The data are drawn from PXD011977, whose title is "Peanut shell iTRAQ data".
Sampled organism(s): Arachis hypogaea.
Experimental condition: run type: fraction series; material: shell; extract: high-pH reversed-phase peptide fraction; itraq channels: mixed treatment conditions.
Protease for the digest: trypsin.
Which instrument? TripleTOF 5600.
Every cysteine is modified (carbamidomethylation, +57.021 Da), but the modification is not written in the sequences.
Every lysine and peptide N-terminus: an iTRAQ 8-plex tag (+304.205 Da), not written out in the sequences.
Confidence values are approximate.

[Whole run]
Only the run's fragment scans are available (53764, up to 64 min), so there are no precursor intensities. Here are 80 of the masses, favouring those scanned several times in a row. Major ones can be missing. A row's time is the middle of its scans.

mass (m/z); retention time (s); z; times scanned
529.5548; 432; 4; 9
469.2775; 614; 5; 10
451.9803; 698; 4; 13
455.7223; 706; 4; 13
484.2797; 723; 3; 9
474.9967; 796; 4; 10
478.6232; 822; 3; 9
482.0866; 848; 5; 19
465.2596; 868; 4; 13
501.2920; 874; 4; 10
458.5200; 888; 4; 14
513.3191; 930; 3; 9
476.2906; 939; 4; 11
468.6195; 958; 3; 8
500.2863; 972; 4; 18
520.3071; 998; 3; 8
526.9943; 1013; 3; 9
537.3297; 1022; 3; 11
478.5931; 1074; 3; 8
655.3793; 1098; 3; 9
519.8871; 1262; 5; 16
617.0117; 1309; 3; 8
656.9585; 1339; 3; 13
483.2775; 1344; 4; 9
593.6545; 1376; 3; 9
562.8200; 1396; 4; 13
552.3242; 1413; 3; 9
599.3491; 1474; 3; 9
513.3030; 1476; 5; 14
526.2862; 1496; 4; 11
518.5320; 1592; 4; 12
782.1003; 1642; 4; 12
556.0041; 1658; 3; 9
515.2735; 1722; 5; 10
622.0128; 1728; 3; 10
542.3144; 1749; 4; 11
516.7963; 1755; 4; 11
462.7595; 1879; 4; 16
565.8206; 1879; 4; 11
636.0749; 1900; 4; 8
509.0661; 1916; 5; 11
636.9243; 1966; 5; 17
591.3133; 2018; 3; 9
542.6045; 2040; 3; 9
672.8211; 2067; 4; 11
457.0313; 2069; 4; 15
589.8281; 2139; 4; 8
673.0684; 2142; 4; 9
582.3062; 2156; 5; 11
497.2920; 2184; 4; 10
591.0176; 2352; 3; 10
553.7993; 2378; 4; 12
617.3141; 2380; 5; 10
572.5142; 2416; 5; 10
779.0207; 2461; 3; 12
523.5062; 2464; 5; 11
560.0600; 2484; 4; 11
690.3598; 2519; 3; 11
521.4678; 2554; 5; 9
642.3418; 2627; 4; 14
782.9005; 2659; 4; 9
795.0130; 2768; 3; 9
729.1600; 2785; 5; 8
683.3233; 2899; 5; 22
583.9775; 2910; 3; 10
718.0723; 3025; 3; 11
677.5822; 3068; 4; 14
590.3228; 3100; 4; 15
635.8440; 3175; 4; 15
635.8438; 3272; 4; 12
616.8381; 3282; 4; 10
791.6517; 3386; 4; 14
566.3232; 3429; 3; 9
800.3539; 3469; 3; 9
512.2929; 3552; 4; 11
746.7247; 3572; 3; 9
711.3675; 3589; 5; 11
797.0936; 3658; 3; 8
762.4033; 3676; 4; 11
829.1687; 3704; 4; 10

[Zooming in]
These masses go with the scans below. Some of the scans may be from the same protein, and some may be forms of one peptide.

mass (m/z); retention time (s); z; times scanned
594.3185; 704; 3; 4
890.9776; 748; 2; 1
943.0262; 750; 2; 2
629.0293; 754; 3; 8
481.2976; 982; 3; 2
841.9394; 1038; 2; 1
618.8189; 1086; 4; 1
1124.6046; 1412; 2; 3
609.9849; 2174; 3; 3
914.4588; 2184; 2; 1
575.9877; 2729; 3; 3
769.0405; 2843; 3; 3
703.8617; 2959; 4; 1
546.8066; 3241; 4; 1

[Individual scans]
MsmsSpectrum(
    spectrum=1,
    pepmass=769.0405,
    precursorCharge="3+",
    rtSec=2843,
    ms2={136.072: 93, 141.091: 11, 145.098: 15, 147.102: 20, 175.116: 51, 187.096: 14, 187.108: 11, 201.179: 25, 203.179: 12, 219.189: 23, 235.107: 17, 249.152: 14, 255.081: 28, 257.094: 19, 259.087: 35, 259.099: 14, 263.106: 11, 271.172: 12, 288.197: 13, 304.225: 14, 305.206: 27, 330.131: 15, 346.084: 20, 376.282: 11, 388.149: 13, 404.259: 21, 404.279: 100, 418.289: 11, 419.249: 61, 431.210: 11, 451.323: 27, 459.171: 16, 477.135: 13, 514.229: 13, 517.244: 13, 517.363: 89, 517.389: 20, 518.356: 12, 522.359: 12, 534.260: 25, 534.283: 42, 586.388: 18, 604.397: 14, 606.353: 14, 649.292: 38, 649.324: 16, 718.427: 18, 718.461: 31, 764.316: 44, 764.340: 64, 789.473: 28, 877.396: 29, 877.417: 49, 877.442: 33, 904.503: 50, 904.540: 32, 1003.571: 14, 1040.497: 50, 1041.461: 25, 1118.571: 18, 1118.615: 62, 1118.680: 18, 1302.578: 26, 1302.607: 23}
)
Marked peaks: 175.116 (y1+); 419.249 (y3+); 649.292 (y5+); 764.316 (y6+); 877.417 (y7+); 1302.578 (y10+); 404.279 (b1+); 517.363 (b2+); 604.397 (b3+); 718.427 (b4+); 789.473 (b5+); 904.503 (b6+); 1003.571 (b7+); 1118.615 (b8+); 271.172 (y2-NH3+); 517.244 (y4-NH3+); 586.388 (b3-H2O+); 376.282 (a1+); 330.131 (internal DVD); 346.084 (internal DDD); 459.171 (internal IDDD)
Peptide call: VISNADVDFYIDDDMIR, very high
From: Eukaryotic translation initiation factor 3 subunit L (Ahy_A10g048141, A0A444X6U8)

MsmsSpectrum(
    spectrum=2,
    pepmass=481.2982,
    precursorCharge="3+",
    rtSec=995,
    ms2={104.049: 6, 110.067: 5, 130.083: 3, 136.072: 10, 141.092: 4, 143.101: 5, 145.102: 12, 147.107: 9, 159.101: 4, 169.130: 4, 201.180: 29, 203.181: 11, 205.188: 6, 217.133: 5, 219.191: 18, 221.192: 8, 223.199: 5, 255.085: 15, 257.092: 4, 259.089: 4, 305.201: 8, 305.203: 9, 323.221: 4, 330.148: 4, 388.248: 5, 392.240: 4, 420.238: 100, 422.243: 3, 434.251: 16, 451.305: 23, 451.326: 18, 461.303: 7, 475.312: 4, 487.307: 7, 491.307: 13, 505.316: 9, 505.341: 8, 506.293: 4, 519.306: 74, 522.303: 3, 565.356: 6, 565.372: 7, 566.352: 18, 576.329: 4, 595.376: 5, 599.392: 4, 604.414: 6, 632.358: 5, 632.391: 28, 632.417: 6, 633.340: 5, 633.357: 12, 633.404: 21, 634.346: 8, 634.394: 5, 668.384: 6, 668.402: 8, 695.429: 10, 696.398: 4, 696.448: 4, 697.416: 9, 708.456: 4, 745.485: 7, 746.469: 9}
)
Marked peaks: 451.326 (y1+); 565.356 (y2+); 696.398 (y3+); 420.238 (b1+); 519.306 (b2+); 632.391 (b3+); 745.485 (b4+); 392.240 (a1+); 491.307 (a2+)
Peptide call: DVIIMNK picked at isotope +1, very high
From: Glucose-1-phosphate adenylyltransferase (Ahy_A03g016516, A0A445E3G2)

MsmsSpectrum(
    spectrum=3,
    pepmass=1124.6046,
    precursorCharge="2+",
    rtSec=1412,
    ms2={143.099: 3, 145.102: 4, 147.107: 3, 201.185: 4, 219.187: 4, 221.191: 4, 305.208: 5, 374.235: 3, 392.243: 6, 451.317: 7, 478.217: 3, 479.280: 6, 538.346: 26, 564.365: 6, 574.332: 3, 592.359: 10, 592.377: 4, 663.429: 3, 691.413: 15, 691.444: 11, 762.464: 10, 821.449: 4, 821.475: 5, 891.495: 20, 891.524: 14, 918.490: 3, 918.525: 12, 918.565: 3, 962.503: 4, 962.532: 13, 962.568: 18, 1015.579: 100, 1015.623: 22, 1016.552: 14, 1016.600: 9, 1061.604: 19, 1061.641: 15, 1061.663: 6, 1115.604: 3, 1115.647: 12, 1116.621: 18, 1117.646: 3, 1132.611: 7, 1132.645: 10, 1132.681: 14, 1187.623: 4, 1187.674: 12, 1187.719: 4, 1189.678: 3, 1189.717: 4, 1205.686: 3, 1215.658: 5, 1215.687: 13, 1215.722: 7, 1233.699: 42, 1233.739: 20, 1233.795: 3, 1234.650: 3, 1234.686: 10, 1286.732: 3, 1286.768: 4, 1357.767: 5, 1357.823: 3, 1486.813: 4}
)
Marked peaks: 451.317 (y1+); 538.346 (y2+); 821.475 (y5+); 918.525 (y6+); 1015.579 (y7+); 1116.621 (y8+); 1187.674 (y9+); 1286.732 (y10+); 1357.767 (y11+); 1486.813 (y12+); 392.243 (b1+); 479.280 (b2+); 592.359 (b3+); 762.464 (b5+); 891.495 (b6+); 962.532 (b7+); 1061.604 (b8+); 1132.645 (b9+); 1233.699 (b10+); 1215.687 (b10-H2O+); 564.365 (a3+); 1115.647 (prec-H2O++)
Peptide call: SSLVAEAVATPPPADSK, very high
From: Translation elongation factor EF1B beta/delta subunit guanine nucleotide exchange domain-containing protein (Ahy_B09g095099, A0A444XCY9)

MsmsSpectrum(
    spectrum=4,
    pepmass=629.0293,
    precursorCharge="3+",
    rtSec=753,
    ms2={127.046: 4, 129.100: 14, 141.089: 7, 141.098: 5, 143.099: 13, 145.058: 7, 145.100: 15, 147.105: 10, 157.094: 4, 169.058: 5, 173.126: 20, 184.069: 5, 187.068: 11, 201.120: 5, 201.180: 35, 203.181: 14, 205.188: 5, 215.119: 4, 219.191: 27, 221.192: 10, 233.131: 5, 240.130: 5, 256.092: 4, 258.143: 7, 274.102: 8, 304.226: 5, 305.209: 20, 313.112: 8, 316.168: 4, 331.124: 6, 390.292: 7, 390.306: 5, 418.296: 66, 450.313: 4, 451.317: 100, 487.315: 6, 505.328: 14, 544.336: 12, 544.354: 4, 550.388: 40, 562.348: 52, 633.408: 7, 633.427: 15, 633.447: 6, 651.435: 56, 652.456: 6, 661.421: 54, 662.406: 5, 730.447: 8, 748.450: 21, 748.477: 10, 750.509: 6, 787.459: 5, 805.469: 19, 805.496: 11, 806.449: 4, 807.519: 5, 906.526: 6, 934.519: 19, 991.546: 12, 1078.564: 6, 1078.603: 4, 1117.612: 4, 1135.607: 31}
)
Marked peaks: 451.317 (y1+); 550.388 (y2+); 651.435 (y3+); 750.509 (y4+); 807.519 (y5+); 418.296 (b1+); 505.328 (b2+); 562.348 (b3+); 661.421 (b4+); 748.450 (b5+); 805.469 (b6+); 934.519 (b7+); 991.546 (b8+); 1078.564 (b9+); 1135.607 (b10+); 633.427 (y3-H2O+); 487.315 (b2-H2O+); 544.336 (b3-H2O+); 730.447 (b5-H2O+); 787.459 (b6-H2O+); 390.306 (a1+); 256.092 (internal SGE-H2O); 258.143 (internal GVT); 274.102 (internal SGE); 331.124 (internal SGEG)
Peptide call: ISGVSGEGSGVTVK, very high
From: a variant or close relative of Translation elongation factor EF1B beta/delta subunit guanine nucleotide exchange domain-containing protein (Ahy_B09g095099, A0A444XCY9)

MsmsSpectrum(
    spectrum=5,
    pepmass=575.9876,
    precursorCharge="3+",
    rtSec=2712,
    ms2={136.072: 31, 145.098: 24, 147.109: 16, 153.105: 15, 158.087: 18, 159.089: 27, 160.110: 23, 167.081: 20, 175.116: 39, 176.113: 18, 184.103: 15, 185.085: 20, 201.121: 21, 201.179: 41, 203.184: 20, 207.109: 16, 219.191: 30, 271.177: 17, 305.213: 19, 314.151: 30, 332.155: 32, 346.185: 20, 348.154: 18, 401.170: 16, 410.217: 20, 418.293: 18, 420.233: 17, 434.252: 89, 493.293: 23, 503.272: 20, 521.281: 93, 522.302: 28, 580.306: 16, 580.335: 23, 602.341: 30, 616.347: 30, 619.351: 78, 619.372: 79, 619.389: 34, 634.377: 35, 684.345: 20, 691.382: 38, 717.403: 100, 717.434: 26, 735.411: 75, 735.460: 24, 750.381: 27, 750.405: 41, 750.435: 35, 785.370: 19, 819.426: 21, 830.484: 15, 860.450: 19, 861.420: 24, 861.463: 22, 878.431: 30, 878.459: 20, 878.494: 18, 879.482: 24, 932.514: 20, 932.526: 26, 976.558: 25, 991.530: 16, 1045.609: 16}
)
Marked peaks: 175.116 (y1+); 522.302 (y4+); 619.351 (y5+); 750.405 (y6+); 878.459 (y7+); 991.530 (y8+); 434.252 (b1+); 521.281 (b2+); 634.377 (b3+); 735.411 (b4+); 976.558 (b6+); 271.177 (y2-NH3+); 602.341 (y5-NH3+); 860.450 (y7-H2O+); 861.420 (y7-NH3+); 503.272 (b2-H2O+); 616.347 (b3-H2O+); 717.403 (b4-H2O+); 830.484 (b5-H2O+); 493.293 (a2+); 201.121 (internal SL); 332.155 (internal PSF); 305.213 (tag ion)
Peptide call: ESLTIQMPSFLR, very high
From: Glucose-1-phosphate adenylyltransferase (Ahy_A03g016516, A0A445E3G2)

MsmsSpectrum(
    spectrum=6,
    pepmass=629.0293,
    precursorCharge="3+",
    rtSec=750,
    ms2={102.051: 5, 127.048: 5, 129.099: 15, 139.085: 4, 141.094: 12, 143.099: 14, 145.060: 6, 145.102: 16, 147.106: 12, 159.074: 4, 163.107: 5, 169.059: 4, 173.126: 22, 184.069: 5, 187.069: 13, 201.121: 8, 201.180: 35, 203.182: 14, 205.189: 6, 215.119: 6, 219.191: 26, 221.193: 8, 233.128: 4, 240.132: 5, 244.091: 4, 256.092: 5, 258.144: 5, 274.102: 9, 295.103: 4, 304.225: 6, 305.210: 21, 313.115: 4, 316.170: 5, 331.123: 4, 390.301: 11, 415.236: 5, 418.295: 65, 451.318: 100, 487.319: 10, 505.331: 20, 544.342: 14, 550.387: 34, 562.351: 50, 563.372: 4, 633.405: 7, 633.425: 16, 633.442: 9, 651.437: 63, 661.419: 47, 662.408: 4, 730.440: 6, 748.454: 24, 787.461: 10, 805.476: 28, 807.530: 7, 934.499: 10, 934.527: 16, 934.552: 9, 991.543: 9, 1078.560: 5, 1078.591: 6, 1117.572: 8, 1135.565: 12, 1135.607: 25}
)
The same precursor as scan 4 and at about the same time. Recurring here: scan 4's b7+, b8+, b9+, b10+, y1+, y2+, y3+ and y5+.
Marked peaks: 451.318 (y1+); 550.387 (y2+); 651.437 (y3+); 807.530 (y5+); 418.295 (b1+); 505.331 (b2+); 562.351 (b3+); 661.419 (b4+); 748.454 (b5+); 805.476 (b6+); 934.527 (b7+); 991.543 (b8+); 1078.560 (b9+); 1135.607 (b10+); 633.425 (y3-H2O+); 934.552 (y7-NH3+); 487.319 (b2-H2O+); 544.342 (b3-H2O+); 730.440 (b5-H2O+); 787.461 (b6-H2O+); 1117.572 (b10-H2O+); 390.301 (a1+); 145.060 (internal SG); 258.144 (internal GVT); 331.123 (internal SGEG)
Peptide call: ISGVSGEGSGVTVK, very high
From: a variant or close relative of Translation elongation factor EF1B beta/delta subunit guanine nucleotide exchange domain-containing protein (Ahy_B09g095099, A0A444XCY9)

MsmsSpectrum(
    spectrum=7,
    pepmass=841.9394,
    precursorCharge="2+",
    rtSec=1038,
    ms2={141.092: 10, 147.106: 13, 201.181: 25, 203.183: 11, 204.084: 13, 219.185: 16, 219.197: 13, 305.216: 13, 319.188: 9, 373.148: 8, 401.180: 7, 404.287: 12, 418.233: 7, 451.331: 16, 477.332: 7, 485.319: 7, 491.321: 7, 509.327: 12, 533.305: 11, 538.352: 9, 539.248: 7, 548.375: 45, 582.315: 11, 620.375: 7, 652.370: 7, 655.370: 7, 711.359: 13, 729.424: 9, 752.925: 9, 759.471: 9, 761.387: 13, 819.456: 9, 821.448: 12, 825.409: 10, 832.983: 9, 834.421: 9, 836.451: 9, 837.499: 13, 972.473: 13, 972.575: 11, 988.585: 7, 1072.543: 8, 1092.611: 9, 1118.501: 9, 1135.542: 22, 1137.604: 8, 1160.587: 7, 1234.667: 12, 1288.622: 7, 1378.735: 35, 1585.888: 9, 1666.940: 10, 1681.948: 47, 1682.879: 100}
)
Marked peaks: 548.375 (y2+); 582.315 (b2+); 711.359 (b3+); 825.409 (b4+); 972.473 (b5+); 1135.542 (b6+); 1118.501 (b6-NH3+); 305.216 (tag ion)
Peptide call: NYENFYPK, moderate
From: AAA+ ATPase domain-containing protein (Ahy_A03g016729, A0A445E465), if the peptide is right

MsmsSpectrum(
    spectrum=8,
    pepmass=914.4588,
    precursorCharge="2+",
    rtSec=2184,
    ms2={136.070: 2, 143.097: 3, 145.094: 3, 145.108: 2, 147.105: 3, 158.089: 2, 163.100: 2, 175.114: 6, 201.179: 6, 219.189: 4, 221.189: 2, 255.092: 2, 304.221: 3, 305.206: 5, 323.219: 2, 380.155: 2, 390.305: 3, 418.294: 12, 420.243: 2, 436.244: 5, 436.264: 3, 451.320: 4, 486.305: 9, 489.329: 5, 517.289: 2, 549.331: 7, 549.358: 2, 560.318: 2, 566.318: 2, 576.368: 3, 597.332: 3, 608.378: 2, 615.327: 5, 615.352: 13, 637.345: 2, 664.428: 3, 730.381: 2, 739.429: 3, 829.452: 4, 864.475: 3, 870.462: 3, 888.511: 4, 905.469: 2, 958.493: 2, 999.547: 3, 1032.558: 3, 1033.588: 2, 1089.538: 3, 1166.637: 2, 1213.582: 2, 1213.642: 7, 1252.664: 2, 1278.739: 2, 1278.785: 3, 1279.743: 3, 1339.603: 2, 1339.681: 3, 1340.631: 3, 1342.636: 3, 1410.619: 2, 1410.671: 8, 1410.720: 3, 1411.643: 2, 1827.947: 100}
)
Marked peaks: 486.305 (y4+); 615.352 (y5+); 730.381 (y6+); 829.452 (y7+); 958.493 (y8+); 1089.538 (y9+); 1339.603 (y11+); 1410.671 (y12+); 418.294 (b1+); 489.329 (b2+); 576.368 (b3+); 739.429 (b4+); 870.462 (b5+); 1342.636 (b9+); 597.332 (y5-H2O+); 390.305 (a1+); 905.469 (prec-H2O++); 1827.947 (prec+)
Peptide call: LASYMEVDEPTLR, very high
From: Eukaryotic translation initiation factor 3 subunit L (Ahy_A10g048141, A0A444X6U8)

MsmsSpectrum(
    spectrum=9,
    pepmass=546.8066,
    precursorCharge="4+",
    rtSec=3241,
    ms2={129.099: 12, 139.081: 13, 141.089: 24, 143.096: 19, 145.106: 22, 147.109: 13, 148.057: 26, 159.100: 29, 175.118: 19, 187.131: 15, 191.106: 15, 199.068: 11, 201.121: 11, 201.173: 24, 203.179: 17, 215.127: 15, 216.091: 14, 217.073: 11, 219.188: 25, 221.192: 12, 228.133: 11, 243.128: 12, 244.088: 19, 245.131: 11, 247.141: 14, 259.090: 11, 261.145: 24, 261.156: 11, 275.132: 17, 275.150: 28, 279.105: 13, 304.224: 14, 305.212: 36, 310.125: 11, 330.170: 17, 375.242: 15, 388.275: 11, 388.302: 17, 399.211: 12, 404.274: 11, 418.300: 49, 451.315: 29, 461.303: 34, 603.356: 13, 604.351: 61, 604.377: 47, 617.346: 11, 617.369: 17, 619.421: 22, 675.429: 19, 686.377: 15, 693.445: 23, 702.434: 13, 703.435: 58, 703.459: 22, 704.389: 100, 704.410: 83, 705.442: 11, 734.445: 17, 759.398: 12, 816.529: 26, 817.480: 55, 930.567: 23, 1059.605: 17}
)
Marked peaks: 261.145 (y2+); 693.445 (y3+); 418.300 (b1+); 604.351 (b3+); 703.435 (b4+); 816.529 (b5+); 930.567 (b6+); 1059.605 (b7+); 675.429 (y3-H2O+); 734.445 (internal DSVK); 305.212 (tag ion)
Peptide call: LEGVINEMDSVKLE, very high
From: Eukaryotic translation initiation factor 3 subunit L (Ahy_A10g048141, A0A444X6U8)

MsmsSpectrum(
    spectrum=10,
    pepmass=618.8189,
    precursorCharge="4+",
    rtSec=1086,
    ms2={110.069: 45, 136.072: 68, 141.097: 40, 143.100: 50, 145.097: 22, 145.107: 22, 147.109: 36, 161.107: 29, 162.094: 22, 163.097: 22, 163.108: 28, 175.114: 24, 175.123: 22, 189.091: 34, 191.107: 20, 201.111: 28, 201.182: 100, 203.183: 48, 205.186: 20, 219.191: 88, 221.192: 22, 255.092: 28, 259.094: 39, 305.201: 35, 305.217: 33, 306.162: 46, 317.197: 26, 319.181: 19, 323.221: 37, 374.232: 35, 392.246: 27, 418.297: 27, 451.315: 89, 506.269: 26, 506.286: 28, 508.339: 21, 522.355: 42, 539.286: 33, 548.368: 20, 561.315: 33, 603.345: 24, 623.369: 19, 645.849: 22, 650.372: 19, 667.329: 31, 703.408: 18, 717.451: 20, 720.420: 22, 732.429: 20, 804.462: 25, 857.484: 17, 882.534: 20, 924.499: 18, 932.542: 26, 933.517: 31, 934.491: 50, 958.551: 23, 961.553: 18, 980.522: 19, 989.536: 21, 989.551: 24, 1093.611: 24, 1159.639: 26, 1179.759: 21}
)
Marked peaks: 451.315 (y1+); 522.355 (y2+); 989.536 (y6+); 1159.639 (y8+); 645.849 (y9++); 392.246 (b1+); 539.286 (b2+); 667.329 (b3+); 603.345 (b3-CH4SO+); 110.069 (imm. H)
Peptide call: SM[Oxidation]QVDTSIMGLSHQDAK, very high
From: Glucose-1-phosphate adenylyltransferase (Ahy_A03g016516, A0A445E3G2)

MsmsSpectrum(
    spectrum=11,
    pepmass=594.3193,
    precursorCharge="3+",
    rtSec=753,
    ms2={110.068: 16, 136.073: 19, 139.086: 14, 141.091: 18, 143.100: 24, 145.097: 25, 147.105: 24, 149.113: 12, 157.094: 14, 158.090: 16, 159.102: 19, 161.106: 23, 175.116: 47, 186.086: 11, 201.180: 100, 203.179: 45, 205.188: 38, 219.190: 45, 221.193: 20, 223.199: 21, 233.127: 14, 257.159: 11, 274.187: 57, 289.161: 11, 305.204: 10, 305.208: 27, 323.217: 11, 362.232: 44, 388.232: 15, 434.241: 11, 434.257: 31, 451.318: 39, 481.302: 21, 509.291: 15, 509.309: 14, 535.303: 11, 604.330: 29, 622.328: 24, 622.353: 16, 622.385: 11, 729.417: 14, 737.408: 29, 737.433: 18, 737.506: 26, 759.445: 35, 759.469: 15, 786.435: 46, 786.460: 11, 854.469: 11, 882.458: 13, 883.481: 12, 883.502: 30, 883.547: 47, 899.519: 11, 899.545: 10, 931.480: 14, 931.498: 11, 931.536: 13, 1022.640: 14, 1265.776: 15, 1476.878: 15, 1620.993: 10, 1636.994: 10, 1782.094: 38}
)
Marked peaks: 175.116 (y1+); 289.161 (y3+); 388.232 (y4+); 786.435 (y9+); 899.519 (y10+); 434.257 (b1+); 535.303 (b2+); 622.328 (b3+); 882.458 (b5+); 158.090 (y1-NH3+); 604.330 (b3-H2O+); 136.073 (imm. Y)
Peptide call: ETSPYLGGGQVVGGR, very high
From: C2 domain-containing protein (Ahy_A02g010083, A0A445EJ13)

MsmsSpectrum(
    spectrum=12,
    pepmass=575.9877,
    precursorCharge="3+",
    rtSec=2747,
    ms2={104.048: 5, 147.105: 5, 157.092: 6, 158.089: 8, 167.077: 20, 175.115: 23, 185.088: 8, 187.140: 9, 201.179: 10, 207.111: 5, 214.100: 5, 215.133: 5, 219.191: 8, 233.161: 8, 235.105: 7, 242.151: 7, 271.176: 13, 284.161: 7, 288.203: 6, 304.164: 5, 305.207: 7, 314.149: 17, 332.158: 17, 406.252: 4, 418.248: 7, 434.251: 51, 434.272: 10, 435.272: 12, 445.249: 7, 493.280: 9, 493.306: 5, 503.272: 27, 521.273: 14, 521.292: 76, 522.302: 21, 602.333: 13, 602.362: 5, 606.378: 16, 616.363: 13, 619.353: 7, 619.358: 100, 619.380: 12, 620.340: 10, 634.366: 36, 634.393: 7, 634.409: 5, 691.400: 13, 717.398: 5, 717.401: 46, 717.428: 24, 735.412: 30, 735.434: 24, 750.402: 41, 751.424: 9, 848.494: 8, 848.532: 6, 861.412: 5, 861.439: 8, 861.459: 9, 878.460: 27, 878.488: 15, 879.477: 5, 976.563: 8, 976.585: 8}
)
The same precursor as scan 5. The peaks in common include scan 5's b2+, b3+, b4+, b6+, y4+, y5+, y6+ and y7+.
Marked peaks: 288.203 (y2+); 435.272 (y3+); 522.302 (y4+); 619.358 (y5+); 750.402 (y6+); 878.460 (y7+); 434.251 (b1+); 521.292 (b2+); 634.366 (b3+); 735.412 (b4+); 848.494 (b5+); 976.563 (b6+); 271.176 (y2-NH3+); 418.248 (y3-NH3+); 602.333 (y5-NH3+); 861.439 (y7-NH3+); 503.272 (b2-H2O+); 616.363 (b3-H2O+); 717.401 (b4-H2O+); 606.378 (a3+); 242.151 (internal IQ); 314.149 (internal PSF-H2O); 332.158 (internal PSF)
Peptide call: ESLTIQMPSFLR, very high
From: Glucose-1-phosphate adenylyltransferase (Ahy_A03g016516, A0A445E3G2)

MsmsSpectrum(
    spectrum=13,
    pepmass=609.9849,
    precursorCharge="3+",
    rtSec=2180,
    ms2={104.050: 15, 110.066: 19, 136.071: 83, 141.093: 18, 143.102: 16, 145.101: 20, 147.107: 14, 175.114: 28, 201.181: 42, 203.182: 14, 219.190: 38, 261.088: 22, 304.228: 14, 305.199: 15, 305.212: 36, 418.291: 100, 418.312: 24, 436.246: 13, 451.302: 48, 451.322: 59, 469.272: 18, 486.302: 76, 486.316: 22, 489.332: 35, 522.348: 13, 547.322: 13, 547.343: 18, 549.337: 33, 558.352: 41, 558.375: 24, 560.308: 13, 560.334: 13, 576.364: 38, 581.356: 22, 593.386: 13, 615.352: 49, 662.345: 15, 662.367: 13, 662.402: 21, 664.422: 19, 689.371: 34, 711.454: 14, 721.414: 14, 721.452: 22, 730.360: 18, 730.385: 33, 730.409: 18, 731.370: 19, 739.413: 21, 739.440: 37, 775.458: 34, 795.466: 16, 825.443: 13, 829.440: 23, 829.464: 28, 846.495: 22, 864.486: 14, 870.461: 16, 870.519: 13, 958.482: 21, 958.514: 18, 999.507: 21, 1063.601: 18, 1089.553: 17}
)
The same neutral mass as scan 8, in a different charge state and at about the same time. Shared peaks include that scan's b3+, b4+, b5+, y4+, y5+, y6+, y7+ and y8+.
Marked peaks: 486.302 (y4+); 615.352 (y5+); 730.385 (y6+); 829.440 (y7+); 958.482 (y8+); 418.291 (b1+); 489.332 (b2+); 576.364 (b3+); 739.440 (b4+); 870.461 (b5+); 999.507 (b6+); 469.272 (y4-NH3+); 558.352 (b3-H2O+); 721.414 (b4-H2O+); 104.050 (imm. M); 305.212 (tag ion)
Peptide call: LASYMEVDEPTLR, very high
From: Eukaryotic translation initiation factor 3 subunit L (Ahy_A10g048141, A0A444X6U8)

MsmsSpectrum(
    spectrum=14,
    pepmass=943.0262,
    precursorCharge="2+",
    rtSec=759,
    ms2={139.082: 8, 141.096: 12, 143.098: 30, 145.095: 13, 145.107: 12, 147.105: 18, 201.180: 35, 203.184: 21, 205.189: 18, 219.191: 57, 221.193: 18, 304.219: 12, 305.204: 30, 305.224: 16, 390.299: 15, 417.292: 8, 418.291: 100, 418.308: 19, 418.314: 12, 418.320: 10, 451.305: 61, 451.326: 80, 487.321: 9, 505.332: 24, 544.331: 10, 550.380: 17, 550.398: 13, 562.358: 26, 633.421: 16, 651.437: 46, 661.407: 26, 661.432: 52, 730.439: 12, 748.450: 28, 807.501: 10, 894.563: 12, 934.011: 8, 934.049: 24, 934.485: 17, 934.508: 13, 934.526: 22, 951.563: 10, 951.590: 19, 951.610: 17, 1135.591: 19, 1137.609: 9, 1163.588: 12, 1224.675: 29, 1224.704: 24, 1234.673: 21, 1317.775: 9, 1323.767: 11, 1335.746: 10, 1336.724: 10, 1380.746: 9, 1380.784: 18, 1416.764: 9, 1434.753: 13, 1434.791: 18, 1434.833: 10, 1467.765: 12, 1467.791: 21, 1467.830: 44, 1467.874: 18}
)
Same neutral mass as scan 4, at another charge and at about the same time. The peaks in common include scan 4's b3+, b4+, b5+, b7+, b10+, y1+, y2+ and y3+.
Marked peaks: 451.326 (y1+); 550.380 (y2+); 651.437 (y3+); 894.563 (y6+); 951.590 (y7+); 1224.675 (y10+); 1323.767 (y11+); 1380.746 (y12+); 1467.791 (y13+); 418.291 (b1+); 505.332 (b2+); 562.358 (b3+); 661.407 (b4+); 748.450 (b5+); 934.508 (b7+); 1135.591 (b10+); 1234.673 (b11+); 1434.791 (b13+); 633.421 (y3-H2O+); 487.321 (b2-H2O+); 544.331 (b3-H2O+); 730.439 (b5-H2O+); 1416.764 (b13-H2O+); 390.299 (a1+); 934.049 (prec-H2O++); 934.526 (prec-NH3++)
Peptide call: ISGVSGEGSGVTVK, very high
From: a variant or close relative of Translation elongation factor EF1B beta/delta subunit guanine nucleotide exchange domain-containing protein (Ahy_B09g095099, A0A444XCY9)

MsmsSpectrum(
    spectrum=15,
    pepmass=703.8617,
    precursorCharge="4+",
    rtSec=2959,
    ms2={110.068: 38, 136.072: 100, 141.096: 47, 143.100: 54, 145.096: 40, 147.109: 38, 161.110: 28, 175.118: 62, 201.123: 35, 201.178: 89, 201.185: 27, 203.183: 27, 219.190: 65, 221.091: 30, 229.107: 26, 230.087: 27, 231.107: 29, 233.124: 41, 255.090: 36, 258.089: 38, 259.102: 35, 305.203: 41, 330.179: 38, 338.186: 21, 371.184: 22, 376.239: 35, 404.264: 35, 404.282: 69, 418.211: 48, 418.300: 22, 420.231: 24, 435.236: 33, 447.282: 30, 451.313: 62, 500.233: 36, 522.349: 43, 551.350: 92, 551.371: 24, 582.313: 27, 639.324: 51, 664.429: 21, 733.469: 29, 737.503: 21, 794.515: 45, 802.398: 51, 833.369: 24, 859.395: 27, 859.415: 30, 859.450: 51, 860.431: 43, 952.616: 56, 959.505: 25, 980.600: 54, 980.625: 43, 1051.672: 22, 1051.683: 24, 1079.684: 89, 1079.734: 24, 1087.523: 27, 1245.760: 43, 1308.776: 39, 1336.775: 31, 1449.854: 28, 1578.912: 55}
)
Marked peaks: 175.118 (y1+); 338.186 (y2+); 435.236 (y3+); 582.313 (y4+); 639.324 (y5+); 802.398 (y6+); 859.415 (y7+); 1087.523 (y9+); 737.503 (b1+); 980.625 (b3+); 1079.684 (b4+); 1336.775 (b6+); 1449.854 (b7+); 1578.912 (b8+); 418.211 (y3-NH3+); 952.616 (a3+); 1308.776 (a6+)
Peptide call: KGWVPCLEFEVGYGFPYR, very high
From: Ribulose bisphosphate carboxylase small subunit, chloroplastic (RBCS, T2BAU5)

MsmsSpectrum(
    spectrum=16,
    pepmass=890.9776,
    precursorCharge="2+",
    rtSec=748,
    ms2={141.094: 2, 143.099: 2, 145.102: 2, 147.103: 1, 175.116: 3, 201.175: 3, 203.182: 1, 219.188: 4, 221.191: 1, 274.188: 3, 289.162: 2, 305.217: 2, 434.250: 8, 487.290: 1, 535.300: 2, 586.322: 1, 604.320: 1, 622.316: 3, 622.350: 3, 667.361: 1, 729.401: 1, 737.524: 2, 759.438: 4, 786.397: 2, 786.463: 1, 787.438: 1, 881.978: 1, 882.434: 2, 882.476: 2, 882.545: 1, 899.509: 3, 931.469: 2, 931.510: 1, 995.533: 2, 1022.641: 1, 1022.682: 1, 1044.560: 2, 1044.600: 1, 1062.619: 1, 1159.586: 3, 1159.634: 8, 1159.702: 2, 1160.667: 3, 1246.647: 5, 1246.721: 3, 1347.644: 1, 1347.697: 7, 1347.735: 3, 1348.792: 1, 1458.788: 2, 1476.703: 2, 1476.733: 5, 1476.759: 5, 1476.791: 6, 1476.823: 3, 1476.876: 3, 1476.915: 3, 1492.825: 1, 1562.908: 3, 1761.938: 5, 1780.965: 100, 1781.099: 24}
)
The same neutral mass as scan 11, at another charge and at about the same time. Recurring here: scan 11's b1+, b2+, y1+, y3+ and y10+.
Marked peaks: 175.116 (y1+); 289.162 (y3+); 487.290 (y5+); 729.401 (y8+); 899.509 (y10+); 1159.634 (y12+); 1246.647 (y13+); 1347.697 (y14+); 434.250 (b1+); 535.300 (b2+); 882.434 (b5+); 995.533 (b6+); 604.320 (b3-H2O+); 881.978 (prec-H2O++); 882.476 (prec-NH3++)
Peptide call: ETSPYLGGGQVVGGR, very high
From: C2 domain-containing protein (Ahy_A02g010083, A0A445EJ13)

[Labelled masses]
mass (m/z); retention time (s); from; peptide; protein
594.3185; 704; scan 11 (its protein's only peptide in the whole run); ETSPYLGGGQVVGGR; C2 domain-containing protein (A0A445EJ13) (rests on one peptide)
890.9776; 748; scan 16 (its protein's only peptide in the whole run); ETSPYLGGGQVVGGR; C2 domain-containing protein (A0A445EJ13) (rests on one peptide)
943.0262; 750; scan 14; ISGVSGEGSGVTVK; a variant or close relative of Translation elongation factor EF1B beta/delta subunit guanine nucleotide exchange domain-containing protein (A0A444XCY9)
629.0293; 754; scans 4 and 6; ISGVSGEGSGVTVK; a variant or close relative of Translation elongation factor EF1B beta/delta subunit guanine nucleotide exchange domain-containing protein (A0A444XCY9)
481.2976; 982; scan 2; DVIIMNK picked at isotope +1; Glucose-1-phosphate adenylyltransferase (A0A445E3G2)
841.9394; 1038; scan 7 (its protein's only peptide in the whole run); NYENFYPK (uncertain); AAA+ ATPase domain-containing protein (A0A445E465), if the peptide is right (rests on one peptide)
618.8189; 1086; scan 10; SM[Oxidation]QVDTSIMGLSHQDAK; Glucose-1-phosphate adenylyltransferase (A0A445E3G2)
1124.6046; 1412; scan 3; SSLVAEAVATPPPADSK; Translation elongation factor EF1B beta/delta subunit guanine nucleotide exchange domain-containing protein (A0A444XCY9)
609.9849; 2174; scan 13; LASYMEVDEPTLR; Eukaryotic translation initiation factor 3 subunit L (A0A444X6U8)
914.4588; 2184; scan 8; LASYMEVDEPTLR; Eukaryotic translation initiation factor 3 subunit L (A0A444X6U8)
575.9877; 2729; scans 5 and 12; ESLTIQMPSFLR; Glucose-1-phosphate adenylyltransferase (A0A445E3G2)
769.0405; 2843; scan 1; VISNADVDFYIDDDMIR; Eukaryotic translation initiation factor 3 subunit L (A0A444X6U8)
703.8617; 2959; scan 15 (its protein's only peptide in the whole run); KGWVPCLEFEVGYGFPYR; RBCS (rests on one peptide)
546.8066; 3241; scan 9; LEGVINEMDSVKLE; Eukaryotic translation initiation factor 3 subunit L (A0A444X6U8)

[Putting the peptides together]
- Scans 1, 8, 9 and 13: 3 peptides of Eukaryotic translation initiation factor 3 subunit L (Ahy_A10g048141, A0A444X6U8). These scans cover residues 443-455, 474-490 and 511-524 of its 524 residues.
- Scans 2, 5, 10 and 12: 3 peptides of Glucose-1-phosphate adenylyltransferase (Ahy_A03g016516, A0A445E3G2). These scans cover residues 64-75, 272-288 and 475-481 of its 515 residues.
- Scans 3, 4, 6 and 14: 2 peptides of Translation elongation factor EF1B beta/delta subunit guanine nucleotide exchange domain-containing protein (Ahy_B09g095099, A0A444XCY9) or of its close relatives.